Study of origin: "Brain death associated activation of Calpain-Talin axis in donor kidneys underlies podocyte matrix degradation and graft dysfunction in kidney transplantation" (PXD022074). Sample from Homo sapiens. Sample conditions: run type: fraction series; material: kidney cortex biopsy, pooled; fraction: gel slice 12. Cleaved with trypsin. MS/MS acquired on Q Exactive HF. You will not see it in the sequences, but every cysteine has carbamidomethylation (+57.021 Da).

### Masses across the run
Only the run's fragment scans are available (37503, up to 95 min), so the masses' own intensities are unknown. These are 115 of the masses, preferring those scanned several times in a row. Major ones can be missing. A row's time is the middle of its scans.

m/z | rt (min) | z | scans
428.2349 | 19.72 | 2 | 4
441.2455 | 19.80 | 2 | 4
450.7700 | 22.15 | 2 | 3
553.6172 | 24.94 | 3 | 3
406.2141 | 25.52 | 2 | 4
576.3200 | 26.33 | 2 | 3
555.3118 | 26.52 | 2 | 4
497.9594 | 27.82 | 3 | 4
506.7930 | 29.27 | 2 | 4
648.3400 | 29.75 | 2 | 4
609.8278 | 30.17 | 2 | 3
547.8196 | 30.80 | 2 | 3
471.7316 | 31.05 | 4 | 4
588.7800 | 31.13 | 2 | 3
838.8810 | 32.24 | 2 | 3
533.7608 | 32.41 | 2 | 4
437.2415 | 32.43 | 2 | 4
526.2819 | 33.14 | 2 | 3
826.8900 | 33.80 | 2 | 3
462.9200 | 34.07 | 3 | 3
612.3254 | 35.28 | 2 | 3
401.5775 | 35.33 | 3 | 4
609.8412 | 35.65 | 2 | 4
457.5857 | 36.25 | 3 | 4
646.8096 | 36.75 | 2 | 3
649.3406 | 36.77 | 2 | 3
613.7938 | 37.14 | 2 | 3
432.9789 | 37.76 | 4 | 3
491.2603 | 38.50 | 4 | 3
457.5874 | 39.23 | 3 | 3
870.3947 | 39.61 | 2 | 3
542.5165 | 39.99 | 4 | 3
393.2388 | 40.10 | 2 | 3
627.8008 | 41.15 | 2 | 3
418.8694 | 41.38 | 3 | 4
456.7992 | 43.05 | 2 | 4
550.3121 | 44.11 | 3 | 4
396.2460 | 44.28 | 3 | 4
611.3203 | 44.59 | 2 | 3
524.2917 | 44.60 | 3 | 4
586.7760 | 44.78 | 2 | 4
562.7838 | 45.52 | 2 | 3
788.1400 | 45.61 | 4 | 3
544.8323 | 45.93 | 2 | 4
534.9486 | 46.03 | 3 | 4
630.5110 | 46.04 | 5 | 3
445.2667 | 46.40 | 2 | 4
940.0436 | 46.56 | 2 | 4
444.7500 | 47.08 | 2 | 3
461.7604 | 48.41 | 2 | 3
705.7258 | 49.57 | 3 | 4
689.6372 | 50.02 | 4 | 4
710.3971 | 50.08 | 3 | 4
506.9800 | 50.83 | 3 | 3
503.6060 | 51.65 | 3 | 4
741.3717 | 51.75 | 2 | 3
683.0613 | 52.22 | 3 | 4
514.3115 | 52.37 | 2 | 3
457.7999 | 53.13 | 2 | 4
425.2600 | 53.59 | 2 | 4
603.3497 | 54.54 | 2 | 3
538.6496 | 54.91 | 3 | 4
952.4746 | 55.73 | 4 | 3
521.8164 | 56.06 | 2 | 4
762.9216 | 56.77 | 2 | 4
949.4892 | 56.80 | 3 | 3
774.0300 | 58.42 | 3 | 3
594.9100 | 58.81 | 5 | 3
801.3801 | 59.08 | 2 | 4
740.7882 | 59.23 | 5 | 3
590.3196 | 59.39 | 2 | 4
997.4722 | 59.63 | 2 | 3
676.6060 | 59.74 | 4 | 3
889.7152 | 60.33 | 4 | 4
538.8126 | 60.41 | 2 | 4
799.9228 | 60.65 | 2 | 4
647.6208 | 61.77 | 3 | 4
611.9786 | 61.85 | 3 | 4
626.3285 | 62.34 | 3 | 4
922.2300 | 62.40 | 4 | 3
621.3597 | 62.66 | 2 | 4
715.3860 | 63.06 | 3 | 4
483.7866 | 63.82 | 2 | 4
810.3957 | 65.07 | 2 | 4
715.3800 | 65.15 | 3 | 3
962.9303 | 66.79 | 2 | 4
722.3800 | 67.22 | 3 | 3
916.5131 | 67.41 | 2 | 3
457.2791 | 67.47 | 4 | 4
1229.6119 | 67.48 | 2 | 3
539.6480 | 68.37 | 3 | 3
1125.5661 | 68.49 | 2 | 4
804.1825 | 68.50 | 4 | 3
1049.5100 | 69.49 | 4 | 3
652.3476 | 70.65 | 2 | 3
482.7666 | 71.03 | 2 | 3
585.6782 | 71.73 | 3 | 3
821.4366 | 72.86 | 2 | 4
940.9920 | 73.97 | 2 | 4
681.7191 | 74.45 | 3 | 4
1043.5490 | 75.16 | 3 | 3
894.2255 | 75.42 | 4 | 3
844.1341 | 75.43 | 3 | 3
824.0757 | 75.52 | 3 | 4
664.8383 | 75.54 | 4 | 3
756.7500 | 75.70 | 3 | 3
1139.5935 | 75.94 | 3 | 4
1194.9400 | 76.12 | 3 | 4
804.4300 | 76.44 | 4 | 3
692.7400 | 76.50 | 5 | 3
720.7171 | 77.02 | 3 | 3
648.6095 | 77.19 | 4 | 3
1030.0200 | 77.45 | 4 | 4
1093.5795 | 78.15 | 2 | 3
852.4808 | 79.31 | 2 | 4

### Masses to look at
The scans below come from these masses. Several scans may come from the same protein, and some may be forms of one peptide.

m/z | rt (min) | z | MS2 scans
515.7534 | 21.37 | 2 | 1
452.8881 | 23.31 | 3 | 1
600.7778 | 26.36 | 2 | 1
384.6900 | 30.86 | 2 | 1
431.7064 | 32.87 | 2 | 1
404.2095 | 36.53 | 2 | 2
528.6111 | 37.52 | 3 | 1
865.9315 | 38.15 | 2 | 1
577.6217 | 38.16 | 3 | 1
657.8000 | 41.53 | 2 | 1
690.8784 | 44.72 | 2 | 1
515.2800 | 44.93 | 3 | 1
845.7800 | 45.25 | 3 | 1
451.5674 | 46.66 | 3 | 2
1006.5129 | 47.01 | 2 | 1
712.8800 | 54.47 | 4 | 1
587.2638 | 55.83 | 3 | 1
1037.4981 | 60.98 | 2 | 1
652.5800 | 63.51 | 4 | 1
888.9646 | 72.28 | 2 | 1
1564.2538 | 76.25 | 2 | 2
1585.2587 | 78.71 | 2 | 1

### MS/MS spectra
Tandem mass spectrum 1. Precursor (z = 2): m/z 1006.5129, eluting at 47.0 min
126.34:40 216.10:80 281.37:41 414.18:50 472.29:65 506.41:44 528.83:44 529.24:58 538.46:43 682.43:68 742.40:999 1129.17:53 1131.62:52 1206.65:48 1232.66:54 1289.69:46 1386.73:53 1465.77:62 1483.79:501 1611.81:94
First choice: NTNAGAPPGTAYQSPLPLSR (strong, 90%)
Ion assignments: 216.10 = b2, 472.29 = y4, 529.24 = b6, 682.43 = y6, 742.40 = y14^2+, 1131.62 = y10, 1232.66 = y11, 1289.69 = y12, 1386.73 = y13, 1465.77 = y14-H2O, 1483.79 = y14

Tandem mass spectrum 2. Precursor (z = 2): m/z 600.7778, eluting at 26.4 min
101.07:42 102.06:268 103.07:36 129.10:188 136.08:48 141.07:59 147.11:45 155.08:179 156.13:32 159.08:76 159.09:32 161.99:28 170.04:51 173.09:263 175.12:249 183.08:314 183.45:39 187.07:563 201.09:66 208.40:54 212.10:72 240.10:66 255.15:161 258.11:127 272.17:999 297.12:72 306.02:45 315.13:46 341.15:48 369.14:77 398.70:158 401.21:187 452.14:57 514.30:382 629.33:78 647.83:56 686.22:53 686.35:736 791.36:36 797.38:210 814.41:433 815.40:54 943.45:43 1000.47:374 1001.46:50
First choice: EAGEQGDIEPR (very strong, 99%)
Ion assignments: 101.07 = imm(Q), 102.06 = a1, 159.08 = int. GE-CO, 173.09 = a2, 175.12 = y1, 183.08 = b2-H2O, 187.07 = int. GE, 201.09 = b2, 240.10 = b3-H2O, 255.15 = y2-NH3, 258.11 = b3, 272.17 = y2, 369.14 = b4-H2O, 398.70 = y7-H2O^2+, 401.21 = y3, 514.30 = y4, 629.33 = y5, 686.35 = y6, 797.38 = y7-NH3, 814.41 = y7, 943.45 = y8, 1000.47 = y9

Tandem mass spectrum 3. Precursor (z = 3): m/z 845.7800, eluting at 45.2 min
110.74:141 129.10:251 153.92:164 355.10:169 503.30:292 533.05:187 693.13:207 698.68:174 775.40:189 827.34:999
First choice: KQYVQQPTDLSVDSVELTPMKK isolated at M+1 (weak, 60%)
Ion assignments: 129.10 = y1-H2O, 503.30 = y4, 775.40 = b6

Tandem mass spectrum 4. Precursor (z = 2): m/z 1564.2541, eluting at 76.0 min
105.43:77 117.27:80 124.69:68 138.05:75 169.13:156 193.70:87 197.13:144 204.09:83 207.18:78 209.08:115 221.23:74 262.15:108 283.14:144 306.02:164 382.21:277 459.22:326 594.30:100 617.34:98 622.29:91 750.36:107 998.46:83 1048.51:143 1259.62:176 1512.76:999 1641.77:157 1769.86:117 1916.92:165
First choice: ANPVFDYQLYFQEPGVAEAELEQNLSR (strong, 90%)
Ion assignments: 169.13 = int. PV-CO, 197.13 = int. PV, 262.15 = y2, 283.14 = b3, 382.21 = b4, 459.22 = int. PVFD, 617.34 = y5, 622.29 = int. PVFDY, 1048.51 = b9, 1259.62 = y11, 1512.76 = y14, 1769.86 = y16, 1916.92 = y17

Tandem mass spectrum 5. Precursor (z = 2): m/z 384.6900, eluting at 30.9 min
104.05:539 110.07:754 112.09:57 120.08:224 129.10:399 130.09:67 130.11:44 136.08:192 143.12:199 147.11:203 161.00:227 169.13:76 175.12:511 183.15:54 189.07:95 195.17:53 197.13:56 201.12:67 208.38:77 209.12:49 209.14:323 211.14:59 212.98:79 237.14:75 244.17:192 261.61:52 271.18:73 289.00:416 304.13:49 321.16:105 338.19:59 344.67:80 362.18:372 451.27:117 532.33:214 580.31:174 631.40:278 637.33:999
First choice: MGAQFSK (weak, 45%)
Ion assignments: 104.05 = imm(M), 120.08 = imm(F), 129.10 = y1-H2O, 130.09 = y1-NH3, 130.11 = y1-H2O 13C, 147.11 = y1, 189.07 = b2, 580.31 = y5, 637.33 = y6

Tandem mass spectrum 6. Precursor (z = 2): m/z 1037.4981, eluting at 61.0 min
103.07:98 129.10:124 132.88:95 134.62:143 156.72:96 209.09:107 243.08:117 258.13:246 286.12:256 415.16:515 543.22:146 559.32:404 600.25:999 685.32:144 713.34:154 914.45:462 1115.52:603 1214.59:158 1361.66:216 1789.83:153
First choice: [Delta:H(2)C(2)]-VCEAGGLFVNSPEEPSLSR (strong, 90%)
Ion assignments: 258.13 = a2, 286.12 = b2, 415.16 = b3, 543.22 = b5, 559.32 = y5, 600.25 = b6, 914.45 = y8, 1115.52 = y10, 1214.59 = y11, 1361.66 = y12

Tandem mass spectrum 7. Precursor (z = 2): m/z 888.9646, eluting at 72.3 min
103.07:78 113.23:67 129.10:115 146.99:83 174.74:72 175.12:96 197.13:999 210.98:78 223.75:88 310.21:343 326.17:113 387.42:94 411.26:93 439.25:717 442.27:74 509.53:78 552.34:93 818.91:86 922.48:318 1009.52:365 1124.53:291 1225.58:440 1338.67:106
First choice: [Delta:H(2)C(2)]-IGIELTDSPYVVASMR (strong, 85%)
Ion assignments: 175.12 = y1, 197.13 = b2, 310.21 = b3, 411.26 = a4, 439.25 = b4, 552.34 = b5, 922.48 = y8, 1009.52 = y9, 1124.53 = y10, 1225.58 = y11, 1338.67 = y12

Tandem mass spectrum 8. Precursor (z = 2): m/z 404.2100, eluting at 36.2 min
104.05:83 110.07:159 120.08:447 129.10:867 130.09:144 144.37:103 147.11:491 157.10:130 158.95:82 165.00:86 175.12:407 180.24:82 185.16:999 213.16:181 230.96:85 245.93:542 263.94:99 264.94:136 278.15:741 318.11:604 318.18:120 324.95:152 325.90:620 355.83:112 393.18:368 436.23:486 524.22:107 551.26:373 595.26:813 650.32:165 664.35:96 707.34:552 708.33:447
First choice: VLAMDMK (very strong, 99%)
Ion assignments: 104.05 = imm(M), 129.10 = y1-H2O, 130.09 = y1-NH3, 147.11 = y1, 185.16 = a2, 213.16 = b2, 278.15 = y2, 318.11 = int. AMD, 393.18 = y3, 524.22 = y4, 595.26 = y5, 708.33 = y6

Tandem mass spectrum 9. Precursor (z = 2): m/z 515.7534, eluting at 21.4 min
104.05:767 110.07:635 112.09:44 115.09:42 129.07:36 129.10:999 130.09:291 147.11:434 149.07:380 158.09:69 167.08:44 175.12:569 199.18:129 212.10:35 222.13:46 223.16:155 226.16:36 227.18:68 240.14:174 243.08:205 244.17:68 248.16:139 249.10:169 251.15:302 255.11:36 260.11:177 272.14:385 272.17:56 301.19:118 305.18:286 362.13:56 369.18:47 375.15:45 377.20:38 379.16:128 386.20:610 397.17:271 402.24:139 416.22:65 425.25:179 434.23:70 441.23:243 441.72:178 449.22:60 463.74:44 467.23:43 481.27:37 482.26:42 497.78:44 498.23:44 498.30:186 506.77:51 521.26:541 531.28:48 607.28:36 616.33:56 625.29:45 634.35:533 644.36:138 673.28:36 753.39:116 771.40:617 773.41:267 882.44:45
First choice: MQHLSEGTK (very strong, 99%)
Ion assignments: 104.05 = imm(M), 110.07 = imm(H), 129.10 = y1-H2O, 130.09 = y1-NH3, 147.11 = y1, 223.16 = int. HL-CO, 243.08 = b2-NH3, 248.16 = y2, 251.15 = int. HL, 260.11 = b2, 305.18 = y3, 375.15 = int. SEGT, 377.20 = y7-H2O^2+, 379.16 = b3-H2O, 386.20 = y7^2+, 397.17 = b3, 416.22 = y4-H2O, 434.23 = y4, 441.23 = y8-H2O^2+, 441.72 = y8-NH3^2+, 467.23 = int. HLSE, 521.26 = y5, 616.33 = y6-H2O, 634.35 = y6, 753.39 = y7-H2O, 771.40 = y7, 882.44 = y8-NH3

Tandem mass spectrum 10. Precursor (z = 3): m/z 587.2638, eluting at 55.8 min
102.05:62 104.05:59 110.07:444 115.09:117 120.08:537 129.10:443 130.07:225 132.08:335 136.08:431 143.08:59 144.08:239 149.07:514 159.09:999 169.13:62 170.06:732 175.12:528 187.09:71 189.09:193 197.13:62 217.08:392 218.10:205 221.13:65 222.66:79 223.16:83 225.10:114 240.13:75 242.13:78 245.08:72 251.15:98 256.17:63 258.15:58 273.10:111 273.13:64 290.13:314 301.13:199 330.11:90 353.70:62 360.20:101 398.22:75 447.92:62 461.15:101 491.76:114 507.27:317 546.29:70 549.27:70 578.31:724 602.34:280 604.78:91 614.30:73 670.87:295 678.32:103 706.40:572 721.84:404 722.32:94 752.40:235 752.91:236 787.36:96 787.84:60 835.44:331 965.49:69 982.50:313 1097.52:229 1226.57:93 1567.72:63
First choice: WMSEEDFEKAFNAR (very strong, 99%)
Ion assignments: 102.05 = imm(E), 104.05 = imm(M), 120.08 = imm(F), 159.09 = imm(W), 175.12 = y1, 189.09 = int. SE-CO, 217.08 = int. SE, 245.08 = int. ED, 290.13 = a2, 353.70 = y6^2+, 360.20 = y3, 491.76 = y8^2+, 507.27 = y4, 549.27 = y9^2+, 578.31 = y5, 604.78 = y10-H2O^2+, 678.32 = y11^2+, 706.40 = y6, 721.84 = y12^2+, 787.36 = y13^2+, 835.44 = y7, 965.49 = y8-NH3, 982.50 = y8, 1097.52 = y9, 1226.57 = y10

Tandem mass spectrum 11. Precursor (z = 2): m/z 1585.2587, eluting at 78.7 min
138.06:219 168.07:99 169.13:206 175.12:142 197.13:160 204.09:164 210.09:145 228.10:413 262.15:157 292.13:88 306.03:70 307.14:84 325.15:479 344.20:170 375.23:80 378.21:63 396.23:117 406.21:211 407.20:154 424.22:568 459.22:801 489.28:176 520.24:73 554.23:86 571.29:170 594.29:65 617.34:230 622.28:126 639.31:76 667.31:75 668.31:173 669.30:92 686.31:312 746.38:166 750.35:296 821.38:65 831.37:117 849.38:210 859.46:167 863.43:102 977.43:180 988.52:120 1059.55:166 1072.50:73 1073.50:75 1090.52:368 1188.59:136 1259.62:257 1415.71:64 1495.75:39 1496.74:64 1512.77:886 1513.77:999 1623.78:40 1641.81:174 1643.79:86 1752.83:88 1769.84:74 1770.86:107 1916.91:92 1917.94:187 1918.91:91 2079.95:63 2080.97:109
Relative to scan 4, this peptide measures about 42.01 Da heavier. The peaks in common include that scan's y2, y5, y11 and y14. Shifted by that mass: that scan's b3 to 325.15, b4 to 424.22, b9 to 1090.52.
First choice: [Acetyl]-ANPVFDYQLYFQEPGVAEAELEQNLSR (strong, 90%)
Ion assignments: 169.13 = int. PV-CO, 175.12 = y1, 197.13 = int. PV, 210.09 = b2-H2O, 228.10 = b2, 262.15 = y2, 292.13 = int. YQ, 307.14 = b3-H2O, 325.15 = b3, 344.20 = int. PVF, 375.23 = y3, 396.23 = a4, 406.21 = b4-H2O, 424.22 = b4, 459.22 = int. PVFD, 489.28 = y4, 520.24 = int. DYQL, 571.29 = b5, 617.34 = y5, 622.28 = int. PVFDY, 668.31 = b6-H2O, 686.31 = b6, 746.38 = y6, 750.35 = int. PVFDYQ, 831.37 = b7-H2O, 849.38 = b7, 859.46 = y7, 977.43 = b8, 1059.55 = y9, 1072.50 = b9-H2O, 1073.50 = b9-NH3, 1090.52 = b9, 1188.59 = y10, 1259.62 = y11, 1415.71 = y13, 1495.75 = y14-NH3, 1496.74 = y14-NH3 13C, 1512.77 = y14, 1513.77 = y14 13C, 1641.81 = y15, 1752.83 = y16-NH3

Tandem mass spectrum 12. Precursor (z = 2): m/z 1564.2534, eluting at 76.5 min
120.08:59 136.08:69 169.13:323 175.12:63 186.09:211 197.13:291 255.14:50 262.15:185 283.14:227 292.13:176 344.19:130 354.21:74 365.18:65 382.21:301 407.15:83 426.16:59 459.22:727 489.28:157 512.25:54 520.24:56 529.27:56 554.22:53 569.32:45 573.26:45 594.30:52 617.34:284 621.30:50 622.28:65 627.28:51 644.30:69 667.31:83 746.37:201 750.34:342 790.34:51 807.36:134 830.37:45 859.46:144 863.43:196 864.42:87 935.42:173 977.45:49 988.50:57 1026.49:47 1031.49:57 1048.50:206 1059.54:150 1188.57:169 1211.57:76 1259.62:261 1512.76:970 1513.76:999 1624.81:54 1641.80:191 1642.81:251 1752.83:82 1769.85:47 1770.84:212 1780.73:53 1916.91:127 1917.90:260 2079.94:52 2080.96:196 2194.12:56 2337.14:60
The same precursor as scan 4 and at about the same time. Recurring here: that scan's b3, b4, b9, y2, y5, y11, y14 and y17.
First choice: ANPVFDYQLYFQEPGVAEAELEQNLSR (very strong, 99%)
Ion assignments: 120.08 = imm(F), 136.08 = imm(Y), 169.13 = int. PV-CO, 175.12 = y1, 186.09 = b2, 197.13 = int. PV, 255.14 = a3, 262.15 = y2, 283.14 = b3, 292.13 = int. YQ, 344.19 = int. PVF, 354.21 = a4, 365.18 = b4-NH3, 382.21 = b4, 407.15 = int. DYQ, 426.16 = int. FDY, 459.22 = int. PVFD, 489.28 = y4, 512.25 = b5-NH3, 520.24 = int. DYQL, 529.27 = b5, 554.22 = int. FDYQ, 617.34 = y5, 622.28 = int. PVFDY, 627.28 = b6-NH3, 644.30 = b6, 746.37 = y6, 750.34 = int. PVFDYQ, 790.34 = b7-NH3, 807.36 = b7, 859.46 = y7, 935.42 = b8, 988.50 = y8, 1031.49 = b9-NH3, 1048.50 = b9, 1059.54 = y9, 1188.57 = y10, 1211.57 = b10, 1259.62 = y11, 1512.76 = y14, 1513.76 = y14 13C, 1641.80 = y15, 1642.81 = y15 13C, 1752.83 = y16-NH3, 1916.91 = y17

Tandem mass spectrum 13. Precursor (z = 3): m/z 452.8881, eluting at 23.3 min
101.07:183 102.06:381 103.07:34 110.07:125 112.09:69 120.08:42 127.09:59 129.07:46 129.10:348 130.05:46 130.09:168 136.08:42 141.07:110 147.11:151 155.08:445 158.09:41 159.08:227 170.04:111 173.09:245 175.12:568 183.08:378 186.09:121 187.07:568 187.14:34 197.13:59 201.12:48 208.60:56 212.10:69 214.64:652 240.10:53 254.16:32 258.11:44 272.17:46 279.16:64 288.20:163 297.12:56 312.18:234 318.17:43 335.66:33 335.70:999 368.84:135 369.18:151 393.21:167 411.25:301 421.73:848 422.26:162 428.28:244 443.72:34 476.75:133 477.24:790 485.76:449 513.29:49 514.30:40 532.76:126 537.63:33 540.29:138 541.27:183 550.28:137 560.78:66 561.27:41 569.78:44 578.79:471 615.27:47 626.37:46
Against scan 2, this peptide measures about 156.10 Da heavier. Shared peaks include that scan's b3 and y1. Moved by the same mass: that scan's y2 to 428.28 (y3 here).
First choice: EAGEQGDIEPRR (very strong, 99%)
Ion assignments: 101.07 = imm(Q), 102.06 = a1, 112.09 = imm(R-NH3), 129.07 = int. AG, 158.09 = y1-NH3, 159.08 = int. GE-CO, 173.09 = a2, 175.12 = y1, 183.08 = b2-H2O, 186.09 = int. QG, 187.07 = int. GE, 214.64 = y3^2+, 240.10 = b3-H2O, 254.16 = int. PR, 258.11 = b3, 279.16 = y4^2+, 335.70 = y5^2+, 393.21 = y6^2+, 411.25 = y3-NH3, 421.73 = y7^2+, 428.28 = y3, 476.75 = y8-H2O^2+, 477.24 = y8-NH3^2+, 485.76 = y8^2+, 540.29 = y4-NH3, 541.27 = y9-H2O^2+, 550.28 = y9^2+, 569.78 = y10-H2O^2+, 578.79 = y10^2+

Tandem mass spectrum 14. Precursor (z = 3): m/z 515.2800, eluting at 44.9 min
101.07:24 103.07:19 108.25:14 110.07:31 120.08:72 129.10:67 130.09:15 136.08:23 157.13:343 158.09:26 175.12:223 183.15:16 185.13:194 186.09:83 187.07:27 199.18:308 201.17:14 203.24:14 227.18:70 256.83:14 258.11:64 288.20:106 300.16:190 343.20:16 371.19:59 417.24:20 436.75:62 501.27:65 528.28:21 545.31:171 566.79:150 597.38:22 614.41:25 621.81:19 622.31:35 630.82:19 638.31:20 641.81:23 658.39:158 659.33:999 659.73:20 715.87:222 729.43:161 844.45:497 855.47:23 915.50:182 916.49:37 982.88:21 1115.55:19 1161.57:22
First choice: LLGQMEEEGILRR (very strong, 99%)
Ion assignments: 101.07 = imm(Q), 158.09 = y1-NH3, 175.12 = y1, 186.09 = int. GQ, 187.07 = int. EG, 199.18 = a2, 227.18 = b2, 436.75 = y7^2+, 501.27 = y8^2+, 566.79 = y9^2+, 597.38 = y5-NH3, 614.41 = y5, 622.31 = y10-NH3^2+, 630.82 = y10^2+, 659.33 = y11^2+, 715.87 = y12^2+, 855.47 = y7-NH3, 1115.55 = y9-NH3
Probable second peptide in the scan: LADALQELR, 2+, precursor 514.79. Ions: 185.13 = b2, 288.20 = y2, 300.16 = b3, 371.19 = b4, 417.24 = y3, 545.31 = y4, 658.39 = y5, 729.43 = y6, 844.45 = y7

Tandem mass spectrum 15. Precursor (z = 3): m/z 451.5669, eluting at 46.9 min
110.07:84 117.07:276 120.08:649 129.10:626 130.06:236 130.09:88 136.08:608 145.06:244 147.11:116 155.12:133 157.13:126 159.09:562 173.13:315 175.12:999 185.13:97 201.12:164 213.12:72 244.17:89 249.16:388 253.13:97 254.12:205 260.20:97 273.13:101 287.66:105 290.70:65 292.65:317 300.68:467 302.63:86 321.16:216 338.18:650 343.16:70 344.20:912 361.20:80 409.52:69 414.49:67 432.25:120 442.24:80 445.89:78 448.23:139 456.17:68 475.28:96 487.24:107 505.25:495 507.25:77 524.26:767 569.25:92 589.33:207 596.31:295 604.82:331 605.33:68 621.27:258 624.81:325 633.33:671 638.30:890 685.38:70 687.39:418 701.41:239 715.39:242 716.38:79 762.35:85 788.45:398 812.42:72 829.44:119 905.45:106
First choice: SGFRGPLNWYR (very strong, 99%)
Ion assignments: 117.07 = a2, 120.08 = imm(F), 136.08 = imm(Y), 145.06 = b2, 159.09 = imm(W), 175.12 = y1, 253.13 = b5^2+, 254.12 = y3-NH3^2+, 292.65 = b6-H2O^2+, 321.16 = y2-NH3, 338.18 = y2, 361.20 = int. GFR, 445.89 = precursor-NH3^3+, 448.23 = b4, 487.24 = b5-H2O, 505.25 = b5, 524.26 = y3, 596.31 = y9-NH3^2+, 604.82 = y9^2+, 621.27 = y4-NH3, 624.81 = y10-NH3^2+, 633.33 = y10^2+, 638.30 = y4, 687.39 = a7, 715.39 = b7, 829.44 = b8, 905.45 = y7

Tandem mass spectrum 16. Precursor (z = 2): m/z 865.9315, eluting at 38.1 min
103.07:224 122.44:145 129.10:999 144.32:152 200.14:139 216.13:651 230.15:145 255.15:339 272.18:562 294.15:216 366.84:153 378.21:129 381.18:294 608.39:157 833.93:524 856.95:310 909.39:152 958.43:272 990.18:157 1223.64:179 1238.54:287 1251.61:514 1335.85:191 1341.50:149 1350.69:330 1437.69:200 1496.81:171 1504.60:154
First choice: WLDSDARNPPVVSKM[Oxidation] (strong, 90%)
Ion assignments: 230.15 = y2-CH4SO, 272.18 = a2, 294.15 = y2, 378.21 = y7-H2O^2+, 381.18 = y3, 833.93 = precursor-CH4SO^2+, 958.43 = b8, 1251.61 = b11, 1350.69 = b12, 1437.69 = b13

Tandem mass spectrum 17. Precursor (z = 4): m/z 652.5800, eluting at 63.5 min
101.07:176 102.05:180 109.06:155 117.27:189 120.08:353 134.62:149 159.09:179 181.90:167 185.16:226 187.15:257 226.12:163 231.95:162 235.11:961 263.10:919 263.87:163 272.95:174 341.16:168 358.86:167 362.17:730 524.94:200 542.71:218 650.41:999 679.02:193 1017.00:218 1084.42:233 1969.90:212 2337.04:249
First choice: DFVLVPQMSQHMEDWIPHLKR isolated at M+1 (weak, 60%)
Ion assignments: 101.07 = imm(Q), 102.05 = imm(E), 120.08 = imm(F), 159.09 = imm(W), 226.12 = int. PQ, 235.11 = a2, 263.10 = b2, 362.17 = b3, 650.41 = y5, 1017.00 = y16^2+

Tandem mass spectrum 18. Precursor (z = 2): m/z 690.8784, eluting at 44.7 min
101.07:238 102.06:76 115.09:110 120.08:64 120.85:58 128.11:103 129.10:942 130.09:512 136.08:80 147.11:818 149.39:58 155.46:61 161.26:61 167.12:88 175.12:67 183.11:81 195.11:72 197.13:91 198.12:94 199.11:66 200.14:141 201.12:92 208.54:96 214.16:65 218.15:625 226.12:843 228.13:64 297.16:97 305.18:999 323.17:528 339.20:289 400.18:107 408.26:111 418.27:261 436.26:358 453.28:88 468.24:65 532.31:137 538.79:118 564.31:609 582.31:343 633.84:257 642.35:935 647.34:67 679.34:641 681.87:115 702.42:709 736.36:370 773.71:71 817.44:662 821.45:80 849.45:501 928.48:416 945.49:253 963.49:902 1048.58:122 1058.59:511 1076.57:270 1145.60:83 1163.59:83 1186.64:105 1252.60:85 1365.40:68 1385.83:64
First choice: PPQLQN[Deamidated]GLNLSAK (very strong, 99%)
Ion assignments: 101.07 = imm(Q), 129.10 = y1-H2O, 130.09 = y1-NH3, 147.11 = y1, 167.12 = a2, 195.11 = b2, 198.12 = int. PQ-CO, 200.14 = y2-H2O, 201.12 = y2-NH3, 218.15 = y2, 226.12 = int. PQ, 228.13 = int. LN, 305.18 = y3, 323.17 = b3, 339.20 = int. PQL, 400.18 = int. N[Deamidated]GLN, 408.26 = a4, 418.27 = y4, 436.26 = b4, 532.31 = y5, 564.31 = b5, 633.84 = y12-NH3^2+, 642.35 = y12^2+, 679.34 = b6, 681.87 = precursor-H2O^2+, 702.42 = y7, 736.36 = b7, 817.44 = y8, 821.45 = a8, 849.45 = b8, 928.48 = y9-NH3, 945.49 = y9, 963.49 = b9, 1048.58 = a10, 1058.59 = y10, 1076.57 = b10, 1145.60 = b11-H2O, 1186.64 = y11

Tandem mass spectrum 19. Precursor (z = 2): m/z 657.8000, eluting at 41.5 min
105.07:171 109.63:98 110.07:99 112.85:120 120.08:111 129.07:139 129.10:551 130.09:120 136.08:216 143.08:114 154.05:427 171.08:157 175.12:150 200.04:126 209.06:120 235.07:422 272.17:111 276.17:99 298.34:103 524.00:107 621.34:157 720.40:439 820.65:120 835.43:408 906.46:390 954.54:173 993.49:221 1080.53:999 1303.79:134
First choice: SM[Oxidation]SSADVEVARF (strong, 90%)
Ion assignments: 120.08 = imm(F), 171.08 = b2-CH4SO, 235.07 = b2, 621.34 = y5, 720.40 = y6, 835.43 = y7, 906.46 = y8, 993.49 = y9, 1080.53 = y10

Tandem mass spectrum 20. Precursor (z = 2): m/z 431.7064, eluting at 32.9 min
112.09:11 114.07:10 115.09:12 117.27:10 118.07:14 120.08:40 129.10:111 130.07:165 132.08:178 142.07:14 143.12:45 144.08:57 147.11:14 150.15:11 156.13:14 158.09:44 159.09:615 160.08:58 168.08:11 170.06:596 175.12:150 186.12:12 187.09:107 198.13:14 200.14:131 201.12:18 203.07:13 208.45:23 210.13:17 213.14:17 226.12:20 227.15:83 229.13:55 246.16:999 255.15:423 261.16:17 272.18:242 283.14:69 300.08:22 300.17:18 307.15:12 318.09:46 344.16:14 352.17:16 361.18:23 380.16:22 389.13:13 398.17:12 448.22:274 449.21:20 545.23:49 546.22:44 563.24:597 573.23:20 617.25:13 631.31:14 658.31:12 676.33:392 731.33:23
First choice: WLDSDAR (very strong, 99%)
Ion assignments: 112.09 = imm(R-NH3), 158.09 = y1-NH3, 159.09 = imm(W), 175.12 = y1, 203.07 = int. DS, 229.13 = y2-NH3, 246.16 = y2, 272.18 = a2, 300.08 = int. DSD-H2O, 300.17 = b2, 318.09 = int. DSD, 344.16 = y3-NH3, 361.18 = y3, 389.13 = int. DSDA, 448.22 = y4, 545.23 = y5-H2O, 546.22 = y5-NH3, 563.24 = y5, 617.25 = b5, 658.31 = y6-H2O, 676.33 = y6

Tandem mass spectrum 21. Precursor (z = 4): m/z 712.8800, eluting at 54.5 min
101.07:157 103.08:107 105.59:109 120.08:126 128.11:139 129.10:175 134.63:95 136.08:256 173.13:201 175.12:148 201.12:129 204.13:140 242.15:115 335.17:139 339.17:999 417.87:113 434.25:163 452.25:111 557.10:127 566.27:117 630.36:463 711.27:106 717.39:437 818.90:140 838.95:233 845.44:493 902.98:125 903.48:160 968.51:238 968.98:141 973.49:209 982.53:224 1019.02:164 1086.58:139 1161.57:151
First choice: VTDRNITLSLVAN[Deamidated]PSHLEAADPVVMGK (moderate, 75%)
Ion assignments: 129.10 = y1-H2O, 173.13 = a2, 201.12 = b2, 204.13 = y2, 335.17 = y3, 434.25 = y4, 630.36 = y6, 717.39 = y21^3+, 818.90 = y16^2+, 968.51 = y19^2+, 982.53 = b9-H2O

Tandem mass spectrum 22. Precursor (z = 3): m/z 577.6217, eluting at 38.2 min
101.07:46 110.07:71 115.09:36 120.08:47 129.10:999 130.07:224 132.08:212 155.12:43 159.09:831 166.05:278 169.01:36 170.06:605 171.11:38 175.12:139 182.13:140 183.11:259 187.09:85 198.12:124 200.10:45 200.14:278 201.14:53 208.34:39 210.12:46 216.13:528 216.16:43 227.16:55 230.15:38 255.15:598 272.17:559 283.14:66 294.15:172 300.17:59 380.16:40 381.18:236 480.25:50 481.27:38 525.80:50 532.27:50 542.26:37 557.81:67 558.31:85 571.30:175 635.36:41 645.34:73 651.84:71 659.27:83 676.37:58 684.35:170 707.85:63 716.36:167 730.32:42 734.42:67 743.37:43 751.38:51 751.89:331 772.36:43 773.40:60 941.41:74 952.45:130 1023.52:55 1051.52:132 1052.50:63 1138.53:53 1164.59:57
First choice: WLDSDARNPPVVSKM[Oxidation] (very strong, 99%)
Ion assignments: 159.09 = imm(W), 166.05 = y1, 230.15 = y2-CH4SO, 272.17 = a2, 294.15 = y2, 300.17 = b2, 381.18 = y3, 480.25 = y4, 557.81 = y10^2+, 558.31 = y10^2+ 13C, 676.37 = y6, 684.35 = y13-CH4SO^2+, 716.36 = y13^2+, 941.41 = b8-NH3

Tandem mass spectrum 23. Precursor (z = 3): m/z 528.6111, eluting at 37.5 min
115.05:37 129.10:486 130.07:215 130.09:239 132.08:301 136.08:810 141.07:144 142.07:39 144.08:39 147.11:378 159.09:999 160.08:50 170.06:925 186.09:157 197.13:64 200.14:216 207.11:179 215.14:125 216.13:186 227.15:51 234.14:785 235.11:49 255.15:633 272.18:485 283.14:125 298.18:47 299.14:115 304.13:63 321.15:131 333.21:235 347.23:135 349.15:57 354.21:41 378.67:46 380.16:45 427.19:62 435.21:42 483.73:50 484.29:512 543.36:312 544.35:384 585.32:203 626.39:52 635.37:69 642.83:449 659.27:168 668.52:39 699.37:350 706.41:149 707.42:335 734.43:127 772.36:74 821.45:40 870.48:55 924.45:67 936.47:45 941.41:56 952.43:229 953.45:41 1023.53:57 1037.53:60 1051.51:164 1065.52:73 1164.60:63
Relative to scan 22, the neutral mass is about 147.03 Da lighter. Shifted by that mass, divided by the ion's charge: that scan's y2 to 147.11 (y1 here), y3 to 234.14 (y2 here), y4 to 333.21 (y3 here), y10^2+ to 484.29 (y9^2+ here), y13^2+ to 642.83 (y12^2+ here).
First choice: WLDSDARNPPVVSK (very strong, 99%)
Ion assignments: 129.10 = y1-H2O, 130.09 = y1-NH3, 147.11 = y1, 159.09 = imm(W), 216.13 = y2-H2O, 234.14 = y2, 272.18 = a2, 333.21 = y3, 484.29 = y9^2+, 585.32 = y11^2+, 626.39 = y6, 642.83 = y12^2+, 699.37 = y13^2+, 941.41 = b8-NH3
Probable second peptide in the scan: GGAYYPVTVK, 2+, precursor 527.78. Ions: 115.05 = b2, 186.09 = b3, 347.23 = y3, 349.15 = b4, 706.41 = y6

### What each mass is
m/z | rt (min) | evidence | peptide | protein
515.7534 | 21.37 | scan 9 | MQHLSEGTK | ACBD5
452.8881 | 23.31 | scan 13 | EAGEQGDIEPRR | G3BP1
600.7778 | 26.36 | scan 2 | EAGEQGDIEPR | G3BP1
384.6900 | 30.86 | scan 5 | MGAQFSK (only a guess) | MARCKS, if the peptide is right
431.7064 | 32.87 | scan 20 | WLDSDAR | EPHX2
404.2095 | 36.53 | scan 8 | VLAMDMK | EPHX2
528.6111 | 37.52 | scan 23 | WLDSDARNPPVVSK | EPHX2
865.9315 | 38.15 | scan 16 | WLDSDARNPPVVSKM[Oxidation] | EPHX2
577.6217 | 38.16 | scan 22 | WLDSDARNPPVVSKM[Oxidation] | EPHX2
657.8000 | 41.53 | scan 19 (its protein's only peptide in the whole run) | SM[Oxidation]SSADVEVARF | BAIAP2 (rests on one peptide)
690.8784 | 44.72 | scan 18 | PPQLQN[Deamidated]GLNLSAK | PCK1
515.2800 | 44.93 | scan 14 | LLGQMEEEGILRR | PCK1
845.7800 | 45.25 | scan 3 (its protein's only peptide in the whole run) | KQYVQQPTDLSVDSVELTPMKK isolated at M+1 (uncertain) | HYCC2, if the peptide is right (rests on one peptide)
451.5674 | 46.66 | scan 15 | SGFRGPLNWYR | EPHX2
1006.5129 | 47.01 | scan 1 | NTNAGAPPGTAYQSPLPLSR | OGDH
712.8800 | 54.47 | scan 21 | VTDRNITLSLVAN[Deamidated]PSHLEAADPVVMGK (uncertain) | OGDH, if the peptide is right
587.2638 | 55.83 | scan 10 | WMSEEDFEKAFNAR | PCK1
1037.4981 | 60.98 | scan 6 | [Delta:H(2)C(2)]-VCEAGGLFVNSPEEPSLSR | EPHX2
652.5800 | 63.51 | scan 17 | DFVLVPQMSQHMEDWIPHLKR isolated at M+1 (uncertain) | EPHX2, if the peptide is right
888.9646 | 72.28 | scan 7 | [Delta:H(2)C(2)]-IGIELTDSPYVVASMR | PCK1
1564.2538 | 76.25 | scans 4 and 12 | ANPVFDYQLYFQEPGVAEAELEQNLSR | EPHX2
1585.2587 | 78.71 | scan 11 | [Acetyl]-ANPVFDYQLYFQEPGVAEAELEQNLSR | EPHX2

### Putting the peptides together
- Scans 2 and 13: 2 peptides of Ras GTPase-activating protein-binding protein 1 (G3BP1, Q13283). These scans cover residues 321-332 of its 466 residues.
- Scans 4, 6, 8, 11, 12, 15, 16, 20, 22 and 23: 7 peptides of Bifunctional epoxide hydrolase 2 (EPHX2, P34913). These scans cover residues 288-294, 377-403, 422-440, 457-467 and 541-555 of its 555 residues. Scan 17 may belong here too.
- Scans 7, 10, 14 and 18: 4 peptides of Phosphoenolpyruvate carboxykinase, cytosolic [GTP] (PCK1, P35558). These scans cover residues 2-14, 56-68, 116-129 and 156-171 of its 622 residues.